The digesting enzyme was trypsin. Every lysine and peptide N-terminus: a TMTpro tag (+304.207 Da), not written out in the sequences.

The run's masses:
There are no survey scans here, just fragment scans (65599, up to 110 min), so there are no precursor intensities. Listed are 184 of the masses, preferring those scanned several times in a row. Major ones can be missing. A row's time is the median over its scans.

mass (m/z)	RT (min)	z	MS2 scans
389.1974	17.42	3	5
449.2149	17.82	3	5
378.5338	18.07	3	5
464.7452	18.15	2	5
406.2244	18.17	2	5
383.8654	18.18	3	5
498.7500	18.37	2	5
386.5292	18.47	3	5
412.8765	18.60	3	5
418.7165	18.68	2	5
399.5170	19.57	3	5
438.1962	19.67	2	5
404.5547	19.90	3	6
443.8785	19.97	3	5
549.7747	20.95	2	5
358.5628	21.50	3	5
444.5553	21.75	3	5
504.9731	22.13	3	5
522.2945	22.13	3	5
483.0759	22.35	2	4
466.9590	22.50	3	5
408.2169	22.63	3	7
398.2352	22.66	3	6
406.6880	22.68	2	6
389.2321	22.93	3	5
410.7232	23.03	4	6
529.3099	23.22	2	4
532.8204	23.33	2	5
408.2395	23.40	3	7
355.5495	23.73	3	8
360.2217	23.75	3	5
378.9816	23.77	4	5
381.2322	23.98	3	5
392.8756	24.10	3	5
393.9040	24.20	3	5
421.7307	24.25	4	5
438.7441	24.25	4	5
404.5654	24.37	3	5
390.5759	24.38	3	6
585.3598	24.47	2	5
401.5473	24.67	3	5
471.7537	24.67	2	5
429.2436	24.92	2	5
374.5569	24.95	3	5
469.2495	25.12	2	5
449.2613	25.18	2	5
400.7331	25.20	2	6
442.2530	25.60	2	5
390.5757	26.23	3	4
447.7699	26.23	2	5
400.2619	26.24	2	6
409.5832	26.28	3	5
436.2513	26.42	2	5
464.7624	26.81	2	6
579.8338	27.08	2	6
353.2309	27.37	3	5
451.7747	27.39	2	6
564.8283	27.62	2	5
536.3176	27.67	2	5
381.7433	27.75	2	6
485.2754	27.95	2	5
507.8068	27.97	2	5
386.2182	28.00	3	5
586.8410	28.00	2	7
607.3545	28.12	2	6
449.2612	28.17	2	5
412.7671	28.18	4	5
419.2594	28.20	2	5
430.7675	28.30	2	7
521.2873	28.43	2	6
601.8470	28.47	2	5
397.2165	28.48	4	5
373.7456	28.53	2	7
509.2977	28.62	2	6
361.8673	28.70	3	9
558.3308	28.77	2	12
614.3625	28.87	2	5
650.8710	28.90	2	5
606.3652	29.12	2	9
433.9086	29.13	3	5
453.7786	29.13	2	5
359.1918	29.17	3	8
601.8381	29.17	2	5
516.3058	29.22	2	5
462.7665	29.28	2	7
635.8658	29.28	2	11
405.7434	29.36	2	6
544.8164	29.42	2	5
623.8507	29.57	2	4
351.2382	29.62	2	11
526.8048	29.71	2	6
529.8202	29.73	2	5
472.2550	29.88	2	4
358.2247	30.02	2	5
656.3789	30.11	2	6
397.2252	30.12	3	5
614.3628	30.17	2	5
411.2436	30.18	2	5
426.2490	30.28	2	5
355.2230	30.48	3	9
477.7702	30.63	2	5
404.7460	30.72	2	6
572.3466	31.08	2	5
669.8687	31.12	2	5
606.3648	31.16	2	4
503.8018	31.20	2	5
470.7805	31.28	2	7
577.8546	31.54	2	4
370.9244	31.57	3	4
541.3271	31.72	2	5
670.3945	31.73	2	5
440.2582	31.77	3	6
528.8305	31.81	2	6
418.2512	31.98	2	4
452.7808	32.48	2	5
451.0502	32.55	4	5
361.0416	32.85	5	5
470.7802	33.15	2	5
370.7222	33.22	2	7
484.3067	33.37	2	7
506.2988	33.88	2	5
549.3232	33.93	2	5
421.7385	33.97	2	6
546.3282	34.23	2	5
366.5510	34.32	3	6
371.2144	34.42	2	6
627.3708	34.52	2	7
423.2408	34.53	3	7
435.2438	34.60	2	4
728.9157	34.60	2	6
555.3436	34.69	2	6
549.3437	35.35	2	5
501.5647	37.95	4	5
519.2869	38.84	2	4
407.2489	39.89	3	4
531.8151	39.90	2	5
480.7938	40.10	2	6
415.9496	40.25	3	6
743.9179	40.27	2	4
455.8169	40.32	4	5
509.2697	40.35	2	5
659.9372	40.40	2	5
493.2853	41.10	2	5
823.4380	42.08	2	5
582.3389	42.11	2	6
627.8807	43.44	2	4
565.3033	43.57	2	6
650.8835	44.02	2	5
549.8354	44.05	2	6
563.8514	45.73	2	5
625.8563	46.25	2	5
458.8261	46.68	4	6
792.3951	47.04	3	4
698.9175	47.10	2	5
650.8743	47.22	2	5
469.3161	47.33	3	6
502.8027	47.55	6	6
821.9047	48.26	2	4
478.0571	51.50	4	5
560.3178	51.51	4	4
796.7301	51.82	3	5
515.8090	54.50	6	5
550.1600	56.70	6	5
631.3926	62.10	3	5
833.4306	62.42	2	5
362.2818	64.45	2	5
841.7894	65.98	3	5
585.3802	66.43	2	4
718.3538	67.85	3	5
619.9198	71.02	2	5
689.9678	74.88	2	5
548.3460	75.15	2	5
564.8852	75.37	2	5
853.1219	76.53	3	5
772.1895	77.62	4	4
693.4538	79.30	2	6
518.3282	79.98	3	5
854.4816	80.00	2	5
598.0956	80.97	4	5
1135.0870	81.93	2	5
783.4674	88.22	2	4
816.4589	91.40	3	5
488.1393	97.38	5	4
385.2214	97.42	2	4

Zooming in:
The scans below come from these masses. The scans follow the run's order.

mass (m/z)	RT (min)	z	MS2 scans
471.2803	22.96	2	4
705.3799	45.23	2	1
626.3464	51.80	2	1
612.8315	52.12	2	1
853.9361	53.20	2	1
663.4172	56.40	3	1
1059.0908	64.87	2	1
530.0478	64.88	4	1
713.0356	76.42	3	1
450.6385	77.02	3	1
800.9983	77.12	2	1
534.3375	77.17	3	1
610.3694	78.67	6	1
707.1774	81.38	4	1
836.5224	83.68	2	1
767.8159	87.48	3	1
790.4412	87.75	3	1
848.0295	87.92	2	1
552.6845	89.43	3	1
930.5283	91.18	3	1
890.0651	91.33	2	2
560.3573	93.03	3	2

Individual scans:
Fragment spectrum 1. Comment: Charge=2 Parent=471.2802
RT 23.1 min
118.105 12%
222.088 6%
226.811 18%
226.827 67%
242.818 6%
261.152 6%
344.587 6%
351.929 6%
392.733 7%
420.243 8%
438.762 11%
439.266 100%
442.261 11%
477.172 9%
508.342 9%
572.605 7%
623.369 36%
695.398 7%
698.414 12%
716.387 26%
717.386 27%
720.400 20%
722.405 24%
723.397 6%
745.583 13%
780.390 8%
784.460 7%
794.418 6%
Leading candidate: unassigned

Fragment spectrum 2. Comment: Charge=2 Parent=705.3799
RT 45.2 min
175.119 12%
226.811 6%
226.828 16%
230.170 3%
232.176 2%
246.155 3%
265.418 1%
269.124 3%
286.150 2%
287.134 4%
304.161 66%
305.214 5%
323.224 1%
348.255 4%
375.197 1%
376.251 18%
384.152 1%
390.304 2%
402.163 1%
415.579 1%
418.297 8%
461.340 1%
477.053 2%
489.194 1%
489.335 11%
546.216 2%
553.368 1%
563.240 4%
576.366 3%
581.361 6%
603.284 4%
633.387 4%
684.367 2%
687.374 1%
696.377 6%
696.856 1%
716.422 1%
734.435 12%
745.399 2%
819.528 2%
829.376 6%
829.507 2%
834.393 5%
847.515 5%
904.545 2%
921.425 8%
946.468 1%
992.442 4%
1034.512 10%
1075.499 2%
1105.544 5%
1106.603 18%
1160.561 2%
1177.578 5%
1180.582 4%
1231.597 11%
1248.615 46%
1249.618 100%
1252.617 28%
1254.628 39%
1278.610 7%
Leading candidate: AISGTIGSDER (99%)
Peak labels:
175.119 → y1
286.150 → y2-18
287.134 → y2-17
304.161 → y2
305.214 → cleaved tag
348.255 → a1
376.251 → b1
402.163 → y3-17
461.340 → a2
489.194 → y4-17
489.335 → b2
546.216 → y5-17
563.240 → y5
576.366 → b3
633.387 → b4
696.377 → precursor-18^2
716.422 → b5-18
734.435 → b5
819.528 → a6
829.507 → b6-18
834.393 → y8
847.515 → b6
904.545 → b7
921.425 → y9
1034.512 → y10
1106.603 → b9
Another precursor seems to contribute: LYPENNEAR (2+), giving y2 246.155, y3 375.197, b2 581.361, y5 603.284, y7 829.376, y8 992.442

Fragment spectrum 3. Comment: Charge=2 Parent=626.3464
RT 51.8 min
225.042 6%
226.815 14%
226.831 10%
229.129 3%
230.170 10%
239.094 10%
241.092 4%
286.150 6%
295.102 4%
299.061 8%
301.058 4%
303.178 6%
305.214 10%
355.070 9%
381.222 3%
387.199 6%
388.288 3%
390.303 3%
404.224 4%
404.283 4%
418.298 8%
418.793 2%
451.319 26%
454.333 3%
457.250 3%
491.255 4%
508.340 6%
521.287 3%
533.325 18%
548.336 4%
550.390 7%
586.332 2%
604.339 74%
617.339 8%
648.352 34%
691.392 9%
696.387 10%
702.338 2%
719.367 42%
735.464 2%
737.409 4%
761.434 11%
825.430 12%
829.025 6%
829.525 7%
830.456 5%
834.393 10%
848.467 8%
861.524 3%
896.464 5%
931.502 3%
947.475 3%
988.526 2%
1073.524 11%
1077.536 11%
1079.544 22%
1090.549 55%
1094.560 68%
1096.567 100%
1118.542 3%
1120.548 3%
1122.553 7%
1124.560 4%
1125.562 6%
Leading candidate: LDDLSTGAR (99%)
Peak labels:
229.129 → y2-17
286.150 → y3-17
303.178 → y3
305.214 → cleaved tag
387.199 → y4-17
390.303 → a1
404.224 → y4
418.298 → b1
491.255 → y5
533.325 → b2
586.332 → y6-18
604.339 → y6
617.339 → precursor-18^2
648.352 → b3
702.338 → y7-17
719.367 → y7
761.434 → b4
830.456 → b5-18
834.393 → y8
848.467 → b5
931.502 → b6-18
988.526 → b7-18
Another precursor seems to contribute: VEYEATSGGGAVK (3+), giving y1 451.319, y2 550.390, b3 696.387, y5 735.464, b4 825.430, b5 896.464

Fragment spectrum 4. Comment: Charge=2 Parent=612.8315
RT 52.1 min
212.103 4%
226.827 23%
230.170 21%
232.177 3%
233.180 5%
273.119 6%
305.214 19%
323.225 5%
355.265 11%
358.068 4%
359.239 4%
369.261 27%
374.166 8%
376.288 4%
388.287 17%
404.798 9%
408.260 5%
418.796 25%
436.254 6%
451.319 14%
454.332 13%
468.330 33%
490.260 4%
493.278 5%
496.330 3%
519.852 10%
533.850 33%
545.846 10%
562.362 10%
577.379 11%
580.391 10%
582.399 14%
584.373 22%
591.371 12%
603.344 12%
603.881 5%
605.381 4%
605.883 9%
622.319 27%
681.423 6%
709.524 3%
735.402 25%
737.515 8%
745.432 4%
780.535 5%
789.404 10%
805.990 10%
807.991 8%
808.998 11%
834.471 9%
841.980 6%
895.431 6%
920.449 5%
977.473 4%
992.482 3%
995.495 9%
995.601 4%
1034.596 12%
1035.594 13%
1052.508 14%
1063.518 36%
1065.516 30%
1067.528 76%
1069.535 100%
Leading candidate: MGEIVTDR (90%)
Peak labels:
273.119 → y2-17
305.214 → cleaved tag
374.166 → y3-17
408.260 → a1
436.254 → b1
490.260 → y4
493.278 → b2
603.344 → y5
622.319 → b3
735.402 → b4
789.404 → y7
834.471 → b5

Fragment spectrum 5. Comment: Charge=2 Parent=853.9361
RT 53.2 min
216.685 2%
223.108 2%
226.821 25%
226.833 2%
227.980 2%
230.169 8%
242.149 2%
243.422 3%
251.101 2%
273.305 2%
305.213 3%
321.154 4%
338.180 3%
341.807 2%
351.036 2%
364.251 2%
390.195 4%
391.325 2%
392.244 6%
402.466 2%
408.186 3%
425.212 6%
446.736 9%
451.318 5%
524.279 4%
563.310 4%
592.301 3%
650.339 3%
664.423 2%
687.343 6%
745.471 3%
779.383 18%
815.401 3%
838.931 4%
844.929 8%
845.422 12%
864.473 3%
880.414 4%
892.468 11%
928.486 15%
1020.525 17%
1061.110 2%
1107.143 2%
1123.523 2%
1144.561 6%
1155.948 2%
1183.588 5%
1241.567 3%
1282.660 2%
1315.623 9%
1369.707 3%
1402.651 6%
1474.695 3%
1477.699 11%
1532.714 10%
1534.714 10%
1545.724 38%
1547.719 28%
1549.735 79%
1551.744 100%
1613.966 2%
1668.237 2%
Leading candidate: SGNSELQYVSYR (99%)
Peak labels:
305.213 → cleaved tag
321.154 → y2-17
338.180 → y2
364.251 → a1
392.244 → b1
408.186 → y3-17
425.212 → y3
524.279 → y4
563.310 → b3
650.339 → b4
687.343 → y5
779.383 → b5
815.401 → y6
844.929 → precursor-18^2
845.422 → precursor-17^2
864.473 → a6
892.468 → b6
928.486 → y7
1020.525 → b7
1144.561 → y9
1183.588 → b8
1241.567 → y10-17
1282.660 → b9
1315.623 → y11

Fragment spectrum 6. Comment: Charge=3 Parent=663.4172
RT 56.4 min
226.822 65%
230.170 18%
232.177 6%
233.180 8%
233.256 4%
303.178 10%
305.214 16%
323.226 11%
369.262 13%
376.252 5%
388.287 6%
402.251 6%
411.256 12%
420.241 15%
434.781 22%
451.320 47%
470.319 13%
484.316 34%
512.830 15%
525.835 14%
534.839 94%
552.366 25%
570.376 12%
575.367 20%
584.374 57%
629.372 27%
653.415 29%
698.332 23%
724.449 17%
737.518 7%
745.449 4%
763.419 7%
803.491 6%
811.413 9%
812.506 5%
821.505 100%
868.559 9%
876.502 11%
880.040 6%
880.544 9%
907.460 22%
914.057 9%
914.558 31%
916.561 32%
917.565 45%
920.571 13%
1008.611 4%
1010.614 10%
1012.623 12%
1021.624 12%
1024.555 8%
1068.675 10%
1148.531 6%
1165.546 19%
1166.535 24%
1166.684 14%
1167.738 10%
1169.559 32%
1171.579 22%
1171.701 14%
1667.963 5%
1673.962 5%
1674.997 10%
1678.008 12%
Leading candidate: KMVTVPATTK (99%)
Peak labels:
305.214 → cleaved tag
369.262 → b1^2
402.251 → y5-18^2
411.256 → y5^2
434.781 → b2^2
451.320 → y1
484.316 → b3^2
525.835 → b4-18^2
534.839 → b4^2
552.366 → y2
575.367 → b5-18^2
584.374 → b5^2
653.415 → y3
724.449 → y4
737.518 → b1
803.491 → y5-18
821.505 → y5
868.559 → b2
920.571 → y6
1021.624 → y7
1068.675 → b4
1167.738 → b5

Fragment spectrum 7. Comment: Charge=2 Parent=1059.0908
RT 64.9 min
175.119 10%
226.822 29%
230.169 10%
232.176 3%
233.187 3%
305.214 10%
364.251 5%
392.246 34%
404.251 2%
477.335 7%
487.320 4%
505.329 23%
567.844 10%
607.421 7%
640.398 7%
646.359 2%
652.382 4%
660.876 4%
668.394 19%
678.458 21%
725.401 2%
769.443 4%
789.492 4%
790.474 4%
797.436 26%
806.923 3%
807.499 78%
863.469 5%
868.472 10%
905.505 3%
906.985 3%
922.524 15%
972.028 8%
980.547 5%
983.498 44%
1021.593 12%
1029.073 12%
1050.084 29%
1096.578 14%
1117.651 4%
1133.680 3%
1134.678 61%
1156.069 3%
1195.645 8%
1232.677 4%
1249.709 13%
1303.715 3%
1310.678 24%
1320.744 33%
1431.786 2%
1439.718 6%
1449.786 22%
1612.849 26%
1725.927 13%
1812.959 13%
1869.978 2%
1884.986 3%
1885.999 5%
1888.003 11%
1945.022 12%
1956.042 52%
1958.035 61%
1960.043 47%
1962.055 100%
Leading candidate: SLYEADLVDEAKR (99%)
Peak labels:
175.119 → y1
305.214 → cleaved tag
364.251 → a1
392.246 → b1
477.335 → a2
487.320 → b2-18
505.329 → b2
567.844 → y7^2
607.421 → y2
640.398 → a3
660.876 → y9^2
668.394 → b3
678.458 → y3
725.401 → y10^2
769.443 → a4
789.492 → y4-18
790.474 → y4-17
797.436 → b4
806.923 → y11^2
807.499 → y4
863.469 → y12^2
868.472 → b5
905.505 → y5-17
922.524 → y5
972.028 → b12^2
983.498 → b6
1021.593 → y6
1050.084 → precursor-18^2
1096.578 → b7
1117.651 → y7-17
1134.678 → y7
1195.645 → b8
1232.677 → y8-17
1249.709 → y8
1303.715 → y9-17
1310.678 → b9
1320.744 → y9
1431.786 → y10-18
1439.718 → b10
1449.786 → y10
1612.849 → y11
1725.927 → y12

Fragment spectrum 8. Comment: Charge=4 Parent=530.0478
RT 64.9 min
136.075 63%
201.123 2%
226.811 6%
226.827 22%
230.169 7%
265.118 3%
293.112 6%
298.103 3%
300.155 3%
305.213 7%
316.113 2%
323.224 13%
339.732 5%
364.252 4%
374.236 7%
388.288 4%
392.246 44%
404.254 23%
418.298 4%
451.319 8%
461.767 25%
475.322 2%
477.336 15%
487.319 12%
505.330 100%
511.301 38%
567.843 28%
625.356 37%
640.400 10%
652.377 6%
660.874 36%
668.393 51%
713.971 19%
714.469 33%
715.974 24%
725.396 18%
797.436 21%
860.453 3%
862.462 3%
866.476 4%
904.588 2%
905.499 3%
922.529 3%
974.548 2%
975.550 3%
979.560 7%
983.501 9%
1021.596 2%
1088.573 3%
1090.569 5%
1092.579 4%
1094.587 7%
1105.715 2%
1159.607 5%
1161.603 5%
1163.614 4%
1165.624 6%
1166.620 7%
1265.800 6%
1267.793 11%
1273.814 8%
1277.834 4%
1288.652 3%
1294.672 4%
Same neutral mass as scan 7, at another charge and at about the same time. Recurring here: scan 7's b3, b4, b6, y5, y6, y7^2, y9^2 and y10^2.
Leading candidate: SLYEADLVDEAKR (99%)
Peak labels:
136.075 → Imm-Y
226.827 → y3^3
265.118 → YE-28 internal
293.112 → YE internal
298.103 → EAD-18 internal
300.155 → ADL internal
305.213 → cleaved tag
316.113 → EAD internal
339.732 → y3^2
364.252 → a1
392.246 → b1
404.254 → y4^2
461.767 → y5^2
477.336 → a2
487.319 → b2-18
505.330 → b2
511.301 → y6^2
567.843 → y7^2
625.356 → y8^2
640.400 → a3
660.874 → y9^2
668.393 → b3
725.396 → y10^2
797.436 → b4
905.499 → y5-17
922.529 → y5
983.501 → b6
1021.596 → y6

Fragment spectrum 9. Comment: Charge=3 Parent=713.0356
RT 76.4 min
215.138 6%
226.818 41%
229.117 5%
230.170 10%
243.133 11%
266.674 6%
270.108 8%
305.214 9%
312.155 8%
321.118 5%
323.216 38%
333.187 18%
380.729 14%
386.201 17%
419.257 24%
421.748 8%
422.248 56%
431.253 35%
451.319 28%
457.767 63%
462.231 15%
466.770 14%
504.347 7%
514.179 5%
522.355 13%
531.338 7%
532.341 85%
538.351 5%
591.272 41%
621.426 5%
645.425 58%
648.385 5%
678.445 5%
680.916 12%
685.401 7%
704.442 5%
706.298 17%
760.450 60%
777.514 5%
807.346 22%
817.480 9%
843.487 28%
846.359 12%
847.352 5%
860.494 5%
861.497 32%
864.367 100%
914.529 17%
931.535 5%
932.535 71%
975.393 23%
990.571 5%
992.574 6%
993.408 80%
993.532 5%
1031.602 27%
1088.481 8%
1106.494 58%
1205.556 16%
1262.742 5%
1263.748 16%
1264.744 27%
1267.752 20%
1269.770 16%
Leading candidate: NLLDTAVLEGTDEESAR (99%)
Peak labels:
215.138 → LE-28 internal
229.117 → LD internal
243.133 → LE internal
305.214 → cleaved tag
333.187 → y3
419.257 → b1
462.231 → y4
504.347 → a2
532.341 → b2
591.272 → y5
645.425 → b3
706.298 → y6
760.450 → b4
807.346 → y7
843.487 → b5-18
846.359 → y8-18
861.497 → b5
864.367 → y8
914.529 → b6-18
932.535 → b6
975.393 → y9-18
993.408 → y9
1031.602 → b7
1088.481 → y10-18
1106.494 → y10
1205.556 → y11

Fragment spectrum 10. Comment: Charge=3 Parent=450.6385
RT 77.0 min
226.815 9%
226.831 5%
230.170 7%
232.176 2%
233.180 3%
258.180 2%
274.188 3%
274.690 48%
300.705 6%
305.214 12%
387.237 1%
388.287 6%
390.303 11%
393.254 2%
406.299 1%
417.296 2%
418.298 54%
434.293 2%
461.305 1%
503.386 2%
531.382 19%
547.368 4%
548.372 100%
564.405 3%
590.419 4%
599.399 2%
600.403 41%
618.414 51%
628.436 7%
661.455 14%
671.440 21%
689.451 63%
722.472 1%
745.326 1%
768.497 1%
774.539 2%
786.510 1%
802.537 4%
Leading candidate: LLSAIPK (90%)
Peak labels:
274.690 → y2^2
305.214 → cleaved tag
390.303 → a1
418.298 → b1
434.293 → y1-17
503.386 → a2
531.382 → b2
548.372 → y2
590.419 → a3
600.403 → b3-18
618.414 → b3
661.455 → y3
671.440 → b4-18
689.451 → b4
774.539 → a5
802.537 → b5

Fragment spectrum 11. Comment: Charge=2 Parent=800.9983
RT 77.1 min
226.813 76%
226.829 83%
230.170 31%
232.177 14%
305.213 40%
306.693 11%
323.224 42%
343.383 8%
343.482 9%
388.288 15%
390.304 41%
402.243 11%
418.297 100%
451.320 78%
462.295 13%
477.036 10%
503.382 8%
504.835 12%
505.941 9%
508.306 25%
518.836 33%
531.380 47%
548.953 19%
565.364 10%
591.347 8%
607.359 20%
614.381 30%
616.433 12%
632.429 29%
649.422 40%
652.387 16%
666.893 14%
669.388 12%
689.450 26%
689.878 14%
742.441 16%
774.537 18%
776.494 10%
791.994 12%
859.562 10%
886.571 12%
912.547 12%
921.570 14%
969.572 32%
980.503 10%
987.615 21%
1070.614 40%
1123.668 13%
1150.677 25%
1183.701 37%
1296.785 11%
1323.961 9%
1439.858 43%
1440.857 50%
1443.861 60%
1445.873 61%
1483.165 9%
Leading candidate: ILTGLGGAYK (99%)
Peak labels:
305.213 → cleaved tag
390.304 → a1
418.297 → b1
451.320 → y1
503.382 → a2
531.380 → b2
614.381 → y2
632.429 → b3
689.450 → b4
742.441 → y4
791.994 → precursor-18^2
859.562 → b6
912.547 → y6
969.572 → y7
987.615 → b8
1070.614 → y8
1150.677 → b9
1183.701 → y9

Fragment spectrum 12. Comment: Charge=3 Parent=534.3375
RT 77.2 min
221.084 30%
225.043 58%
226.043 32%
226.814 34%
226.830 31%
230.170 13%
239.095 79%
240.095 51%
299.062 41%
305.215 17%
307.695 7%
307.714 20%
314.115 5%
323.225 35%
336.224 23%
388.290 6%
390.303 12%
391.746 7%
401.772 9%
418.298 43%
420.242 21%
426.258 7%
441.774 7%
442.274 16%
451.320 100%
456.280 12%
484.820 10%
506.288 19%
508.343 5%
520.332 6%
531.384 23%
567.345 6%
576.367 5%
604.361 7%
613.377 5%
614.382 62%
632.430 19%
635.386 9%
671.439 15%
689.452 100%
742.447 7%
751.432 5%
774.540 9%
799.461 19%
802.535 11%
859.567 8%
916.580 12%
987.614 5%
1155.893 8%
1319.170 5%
The same neutral mass as scan 11, in a different charge state and at about the same time. Recurring here: scan 11's b1, b2, b3, b4, b8, y1, y2 and y4.
Leading candidate: ILTGLGGAYK (99%)
Peak labels:
305.215 → cleaved tag
307.695 → y2^2
390.303 → a1
418.298 → b1
451.320 → y1
531.384 → b2
614.382 → y2
632.430 → b3
671.439 → b4-18
689.452 → b4
742.447 → y4
774.540 → a5
799.461 → y5
802.535 → b5
916.580 → b7
987.614 → b8

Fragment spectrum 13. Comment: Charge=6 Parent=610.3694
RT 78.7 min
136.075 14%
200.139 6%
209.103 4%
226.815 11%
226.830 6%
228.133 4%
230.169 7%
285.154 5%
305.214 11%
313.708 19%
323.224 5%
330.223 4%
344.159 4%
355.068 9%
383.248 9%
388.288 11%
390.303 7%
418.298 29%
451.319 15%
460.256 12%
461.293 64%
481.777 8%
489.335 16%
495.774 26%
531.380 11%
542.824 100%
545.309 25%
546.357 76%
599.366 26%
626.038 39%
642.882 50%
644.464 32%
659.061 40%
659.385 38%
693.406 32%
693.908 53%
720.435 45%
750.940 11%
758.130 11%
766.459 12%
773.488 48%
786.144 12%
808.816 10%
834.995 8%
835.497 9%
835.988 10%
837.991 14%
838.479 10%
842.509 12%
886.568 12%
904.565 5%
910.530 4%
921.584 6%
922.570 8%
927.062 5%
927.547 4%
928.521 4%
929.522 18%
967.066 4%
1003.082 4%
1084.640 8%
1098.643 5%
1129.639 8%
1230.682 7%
Leading candidate: IAGINIPDHKHAVIALTSIYGVGKTR (99%)
Peak labels:
136.075 → Imm-Y
200.139 → IN-28 internal
209.103 → HA internal
228.133 → IN internal
285.154 → GIN internal
305.214 → cleaved tag
383.248 → y4^2
390.303 → a1
418.298 → b1
461.293 → y6^2
489.335 → b2
542.824 → y7^2
546.357 → b3
599.366 → y8^2
626.038 → b12^3
642.882 → y9^2
659.061 → b13^3
693.406 → y10^2
693.908 → y10^2 iso1
720.435 → b15^3
758.130 → b16^3
773.488 → b5
886.568 → b6
921.584 → y6
927.062 → y15^2
1084.640 → y7
1098.643 → b8

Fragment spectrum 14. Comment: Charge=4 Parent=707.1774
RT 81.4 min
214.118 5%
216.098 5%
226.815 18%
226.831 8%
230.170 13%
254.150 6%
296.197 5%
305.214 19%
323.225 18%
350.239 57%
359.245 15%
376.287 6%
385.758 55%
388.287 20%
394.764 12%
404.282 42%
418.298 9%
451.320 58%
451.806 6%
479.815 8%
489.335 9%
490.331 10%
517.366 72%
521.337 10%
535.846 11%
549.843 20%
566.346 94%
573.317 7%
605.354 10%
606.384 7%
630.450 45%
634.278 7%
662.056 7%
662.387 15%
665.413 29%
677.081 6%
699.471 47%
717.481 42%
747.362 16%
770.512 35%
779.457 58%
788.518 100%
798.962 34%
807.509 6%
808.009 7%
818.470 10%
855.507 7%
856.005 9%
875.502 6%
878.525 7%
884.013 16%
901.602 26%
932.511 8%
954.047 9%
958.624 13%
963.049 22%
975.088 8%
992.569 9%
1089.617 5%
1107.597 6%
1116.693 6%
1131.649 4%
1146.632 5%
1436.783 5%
Leading candidate: VIISALGTGIGKDNVNVDK (99%)
Peak labels:
214.118 → NV internal
216.098 → GTG internal
305.214 → cleaved tag
376.287 → a1
404.282 → b1
451.320 → y1
490.331 → GK internal
517.366 → b2
566.346 → y2
605.354 → GKD internal
630.450 → b3
665.413 → y3
699.471 → b4-18
717.481 → b4
770.512 → b5-18
779.457 → y4
788.518 → b5
798.962 → y9^2
855.507 → y10^2
856.005 → y10^2 iso1
875.502 → y11-17^2
878.525 → y5
884.013 → y11^2
901.602 → b6
954.047 → y13-18^2
958.624 → b7
963.049 → y13^2
992.569 → y6
1089.617 → y16-18^2
1107.597 → y7
1116.693 → b9

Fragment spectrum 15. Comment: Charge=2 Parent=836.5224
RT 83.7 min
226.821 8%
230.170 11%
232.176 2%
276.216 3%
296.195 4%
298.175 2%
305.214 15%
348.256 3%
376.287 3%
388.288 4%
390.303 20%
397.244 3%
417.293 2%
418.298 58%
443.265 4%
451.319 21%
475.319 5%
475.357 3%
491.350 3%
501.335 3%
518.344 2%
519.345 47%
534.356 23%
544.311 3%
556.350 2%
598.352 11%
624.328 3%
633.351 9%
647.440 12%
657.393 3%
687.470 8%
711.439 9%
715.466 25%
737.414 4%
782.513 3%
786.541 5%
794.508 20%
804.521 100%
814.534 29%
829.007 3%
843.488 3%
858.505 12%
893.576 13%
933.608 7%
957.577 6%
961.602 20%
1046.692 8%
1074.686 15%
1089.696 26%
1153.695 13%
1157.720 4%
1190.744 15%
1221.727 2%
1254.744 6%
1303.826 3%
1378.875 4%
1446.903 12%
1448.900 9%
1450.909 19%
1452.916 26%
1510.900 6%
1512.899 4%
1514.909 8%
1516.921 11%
Leading candidate: ITPVVFIM[Oxidation]K (99%)
Peak labels:
296.195 → PVV internal
298.175 → TPV internal
305.214 → cleaved tag
390.303 → a1
397.244 → TPVV internal
418.298 → b1
443.265 → PVVF internal
451.319 → y1
491.350 → a2
501.335 → b2-18
519.345 → b2
534.356 → y2-64
556.350 → PVVFI internal
598.352 → y2
647.440 → y3-64
687.470 → a4
711.439 → y3
715.466 → b4
786.541 → a5
794.508 → y4-64
804.521 → precursor-64^2
814.534 → b5
858.505 → y4
893.576 → y5-64
933.608 → a6
957.577 → y5
961.602 → b6
1046.692 → a7
1074.686 → b7
1089.696 → y7-64
1153.695 → y7
1157.720 → b8-64
1190.744 → y8-64
1221.727 → b8
1254.744 → y8

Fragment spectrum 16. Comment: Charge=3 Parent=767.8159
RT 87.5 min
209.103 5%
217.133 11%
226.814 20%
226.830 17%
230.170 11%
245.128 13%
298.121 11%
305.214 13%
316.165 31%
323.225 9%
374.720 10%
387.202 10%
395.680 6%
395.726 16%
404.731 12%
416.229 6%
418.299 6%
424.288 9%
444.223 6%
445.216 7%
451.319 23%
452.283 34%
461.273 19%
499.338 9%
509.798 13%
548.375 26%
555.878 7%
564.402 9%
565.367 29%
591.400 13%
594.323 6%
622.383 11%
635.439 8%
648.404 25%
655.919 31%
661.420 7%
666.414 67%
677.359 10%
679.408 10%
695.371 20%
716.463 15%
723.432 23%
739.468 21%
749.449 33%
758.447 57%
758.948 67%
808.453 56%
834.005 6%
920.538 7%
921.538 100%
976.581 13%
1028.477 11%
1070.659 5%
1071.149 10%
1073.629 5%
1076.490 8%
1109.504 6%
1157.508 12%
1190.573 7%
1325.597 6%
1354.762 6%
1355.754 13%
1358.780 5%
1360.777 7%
Leading candidate: KLFLAEVQEALK (90%)
Peak labels:
305.214 → cleaved tag
451.319 → y1
499.338 → b3^2
555.878 → b4^2
564.402 → y2
591.400 → b5^2
635.439 → y3
655.919 → b6^2
834.005 → b9^2
Another precursor seems to contribute: VAGFSPIPAMSMVSYASGAR (3+), giving b4 679.408, b7 976.581, y10 1028.477, b8 1073.629

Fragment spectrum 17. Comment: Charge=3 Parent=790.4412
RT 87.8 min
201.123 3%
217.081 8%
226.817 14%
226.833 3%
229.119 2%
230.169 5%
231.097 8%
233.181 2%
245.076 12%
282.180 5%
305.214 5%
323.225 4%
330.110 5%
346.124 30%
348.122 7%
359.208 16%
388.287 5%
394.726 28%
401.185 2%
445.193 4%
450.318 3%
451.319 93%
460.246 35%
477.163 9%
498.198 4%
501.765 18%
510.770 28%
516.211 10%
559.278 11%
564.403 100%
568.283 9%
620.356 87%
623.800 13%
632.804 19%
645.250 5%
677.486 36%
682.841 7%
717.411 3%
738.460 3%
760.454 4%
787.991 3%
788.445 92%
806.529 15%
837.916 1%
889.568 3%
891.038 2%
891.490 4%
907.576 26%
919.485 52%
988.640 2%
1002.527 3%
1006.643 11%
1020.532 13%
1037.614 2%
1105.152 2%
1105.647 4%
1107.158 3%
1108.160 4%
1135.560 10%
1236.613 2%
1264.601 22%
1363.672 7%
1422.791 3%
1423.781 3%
Leading candidate: SLDPAMTDEVVTEIIK (99%)
Peak labels:
201.123 → VT internal
217.081 → TD internal
229.119 → LD internal
231.097 → TE internal
245.076 → DE internal
305.214 → cleaved tag
330.110 → MTD-18 internal
346.124 → TDE internal
348.122 → MTD internal
401.185 → PAMT internal
445.193 → TDEV internal
451.319 → y1
477.163 → MTDE internal
516.211 → PAMTD internal
564.403 → y2
620.356 → b3
645.250 → PAMTDE internal
677.486 → y3
717.411 → b4
760.454 → a5
788.445 → b5
806.529 → y4
889.568 → y5-18
891.490 → a6
907.576 → y5
919.485 → b6
988.640 → y6-18
1002.527 → b7-18
1006.643 → y6
1020.532 → b7
1135.560 → b8
1236.613 → a9
1264.601 → b9
1363.672 → b10

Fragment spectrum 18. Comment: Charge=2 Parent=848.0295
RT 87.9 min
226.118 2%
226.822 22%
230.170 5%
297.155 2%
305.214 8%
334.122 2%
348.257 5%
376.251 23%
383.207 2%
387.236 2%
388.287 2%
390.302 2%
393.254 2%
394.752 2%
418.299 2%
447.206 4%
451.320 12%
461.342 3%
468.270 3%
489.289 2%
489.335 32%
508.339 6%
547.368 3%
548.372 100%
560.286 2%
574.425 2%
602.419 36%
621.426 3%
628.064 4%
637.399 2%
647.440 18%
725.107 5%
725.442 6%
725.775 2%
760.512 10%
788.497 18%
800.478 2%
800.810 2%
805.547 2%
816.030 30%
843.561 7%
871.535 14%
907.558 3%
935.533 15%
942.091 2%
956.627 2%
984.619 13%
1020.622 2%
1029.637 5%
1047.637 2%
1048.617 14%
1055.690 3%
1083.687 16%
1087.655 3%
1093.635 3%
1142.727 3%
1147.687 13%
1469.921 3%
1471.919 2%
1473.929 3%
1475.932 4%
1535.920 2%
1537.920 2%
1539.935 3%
Leading candidate: AILWM[Oxidation]IVPK (99%)
Peak labels:
305.214 → cleaved tag
334.122 → WM[Oxidation] internal
348.257 → a1
376.251 → b1
447.206 → LWM[Oxidation] internal
451.320 → y1
461.342 → a2
489.335 → b2
548.372 → y2
560.286 → ILWM[Oxidation] internal
574.425 → a3
602.419 → b3
647.440 → y3
788.497 → b4
816.030 → precursor-64^2
843.561 → y5-64
871.535 → b5-64
907.558 → y5
935.533 → b5
984.619 → b6-64
1020.622 → a6
1029.637 → y6-64
1048.617 → b6
1083.687 → b7-64
1093.635 → y6
1142.727 → y7-64
1147.687 → b7

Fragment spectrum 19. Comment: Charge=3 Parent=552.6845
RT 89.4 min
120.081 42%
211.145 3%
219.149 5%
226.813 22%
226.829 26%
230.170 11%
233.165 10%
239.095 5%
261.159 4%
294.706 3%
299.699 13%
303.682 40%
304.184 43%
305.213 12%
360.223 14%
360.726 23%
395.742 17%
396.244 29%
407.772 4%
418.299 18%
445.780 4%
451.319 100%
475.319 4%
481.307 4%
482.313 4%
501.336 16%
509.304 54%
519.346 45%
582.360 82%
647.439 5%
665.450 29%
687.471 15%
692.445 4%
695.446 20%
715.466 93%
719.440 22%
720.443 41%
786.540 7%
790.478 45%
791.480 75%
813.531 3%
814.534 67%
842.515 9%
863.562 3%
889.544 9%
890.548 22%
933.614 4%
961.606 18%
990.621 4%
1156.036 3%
Against scan 15, this peptide measures about 16.00 Da lighter. Shared peaks include scan 15's b1, b2, b4, b5, b6 and y1. Shifted by that mass: that scan's y2 to 582.360, y3 to 695.446, y4 to 842.515.
Leading candidate: ITPVVFIMK (99%)
Peak labels:
120.081 → Imm-F
233.165 → FI-28 internal
261.159 → FI internal
305.213 → cleaved tag
418.299 → b1
451.319 → y1
501.336 → b2-18
519.346 → b2
582.360 → y2
687.471 → a4
695.446 → y3
715.466 → b4
786.540 → a5
814.534 → b5
842.515 → y4
933.614 → a6
961.606 → b6

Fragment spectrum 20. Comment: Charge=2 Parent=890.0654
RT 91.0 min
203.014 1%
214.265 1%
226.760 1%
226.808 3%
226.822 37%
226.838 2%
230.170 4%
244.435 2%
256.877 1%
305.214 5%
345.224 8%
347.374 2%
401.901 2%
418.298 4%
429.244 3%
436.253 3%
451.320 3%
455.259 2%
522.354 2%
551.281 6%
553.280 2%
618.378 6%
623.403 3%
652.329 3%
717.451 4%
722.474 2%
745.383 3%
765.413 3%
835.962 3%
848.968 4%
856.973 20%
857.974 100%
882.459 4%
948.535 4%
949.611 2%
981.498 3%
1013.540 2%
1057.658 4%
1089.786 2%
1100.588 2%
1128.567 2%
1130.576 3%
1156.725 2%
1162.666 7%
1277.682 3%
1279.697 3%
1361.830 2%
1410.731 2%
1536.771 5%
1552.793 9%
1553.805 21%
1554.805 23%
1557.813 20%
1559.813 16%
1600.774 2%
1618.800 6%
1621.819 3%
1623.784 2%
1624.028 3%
Leading candidate: IAEVINLVTAK (90%)
Peak labels:
305.214 → cleaved tag
418.298 → b1
451.320 → y1
522.354 → y2
618.378 → b3
623.403 → y3
717.451 → b4
722.474 → y4
1057.658 → b7
1156.725 → b8
1361.830 → y10

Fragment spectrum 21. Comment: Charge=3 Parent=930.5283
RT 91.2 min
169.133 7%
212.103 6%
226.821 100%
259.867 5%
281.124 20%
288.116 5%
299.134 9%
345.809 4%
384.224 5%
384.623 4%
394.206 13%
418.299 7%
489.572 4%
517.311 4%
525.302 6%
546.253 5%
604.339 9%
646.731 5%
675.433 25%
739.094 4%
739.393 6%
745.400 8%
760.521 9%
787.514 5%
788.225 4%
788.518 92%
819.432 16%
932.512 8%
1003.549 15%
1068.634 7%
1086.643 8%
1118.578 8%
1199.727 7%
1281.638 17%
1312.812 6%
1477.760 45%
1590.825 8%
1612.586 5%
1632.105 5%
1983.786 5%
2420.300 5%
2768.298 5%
Leading candidate: IVTGIPGGSILPVYDALSQSTQIR (99%)
Peak labels:
212.103 → PGG internal
299.134 → PGGS internal
418.299 → b1
517.311 → y4
525.302 → PGGSIL internal
546.253 → PVYDA internal
604.339 → y5
675.433 → b4
760.521 → a5
788.518 → b5
819.432 → y7
932.512 → y8
1003.549 → y9
1068.634 → b9-18
1086.643 → b9
1118.578 → y10
1199.727 → b10
1281.638 → y11
1312.812 → b11
1477.760 → y13

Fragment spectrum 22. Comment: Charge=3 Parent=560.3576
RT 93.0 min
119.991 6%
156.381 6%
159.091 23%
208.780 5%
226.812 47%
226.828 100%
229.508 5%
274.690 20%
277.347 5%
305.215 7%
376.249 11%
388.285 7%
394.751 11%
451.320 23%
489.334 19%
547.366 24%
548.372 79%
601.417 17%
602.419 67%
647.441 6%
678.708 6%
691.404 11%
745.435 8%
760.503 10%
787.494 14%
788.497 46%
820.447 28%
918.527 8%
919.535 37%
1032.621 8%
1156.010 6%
Compared with scan 18, this peptide measures about 15.99 Da lighter. Recurring here: that scan's b1, b2, b3, b4, y1, y2 and y3. Shifted by that mass: that scan's b5 to 919.535, b6 to 1032.621.
Leading candidate: AILWMIVPK (99%)
Peak labels:
159.091 → Imm-W
274.690 → y2^2
305.215 → cleaved tag
376.249 → b1
451.320 → y1
489.334 → b2
548.372 → y2
602.419 → b3
647.441 → y3
760.503 → a4
788.497 → b4
919.535 → b5
1032.621 → b6

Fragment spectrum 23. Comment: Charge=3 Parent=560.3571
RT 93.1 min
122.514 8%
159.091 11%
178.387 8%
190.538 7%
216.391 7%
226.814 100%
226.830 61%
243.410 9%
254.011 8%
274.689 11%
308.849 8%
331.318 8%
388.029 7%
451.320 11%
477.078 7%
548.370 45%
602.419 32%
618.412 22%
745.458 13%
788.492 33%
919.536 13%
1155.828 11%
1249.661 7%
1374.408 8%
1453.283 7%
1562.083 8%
Same precursor as scan 22 and at about the same time. The peaks in common include scan 22's b3, b4, b5, y1, y2 and y2^2.
Leading candidate: AILWMIVPK (99%)
Peak labels:
159.091 → Imm-W
274.689 → y2^2
451.320 → y1
548.370 → y2
602.419 → b3
788.492 → b4
919.536 → b5

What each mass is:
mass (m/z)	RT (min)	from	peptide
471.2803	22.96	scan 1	unlabelled
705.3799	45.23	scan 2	AISGTIGSDER
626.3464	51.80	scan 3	LDDLSTGAR
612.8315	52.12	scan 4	MGEIVTDR
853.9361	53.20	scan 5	SGNSELQYVSYR
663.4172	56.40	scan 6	KMVTVPATTK
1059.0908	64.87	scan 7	SLYEADLVDEAKR
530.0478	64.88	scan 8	SLYEADLVDEAKR
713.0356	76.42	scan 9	NLLDTAVLEGTDEESAR
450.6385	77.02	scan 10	LLSAIPK
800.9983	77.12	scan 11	ILTGLGGAYK
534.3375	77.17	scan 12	ILTGLGGAYK
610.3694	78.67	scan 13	IAGINIPDHKHAVIALTSIYGVGKTR
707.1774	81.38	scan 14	VIISALGTGIGKDNVNVDK
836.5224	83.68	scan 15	ITPVVFIM[Oxidation]K
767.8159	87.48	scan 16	KLFLAEVQEALK
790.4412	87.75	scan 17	SLDPAMTDEVVTEIIK
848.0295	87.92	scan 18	AILWM[Oxidation]IVPK
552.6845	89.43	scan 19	ITPVVFIMK
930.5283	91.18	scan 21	IVTGIPGGSILPVYDALSQSTQIR
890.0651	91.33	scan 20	IAEVINLVTAK
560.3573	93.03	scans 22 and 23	AILWMIVPK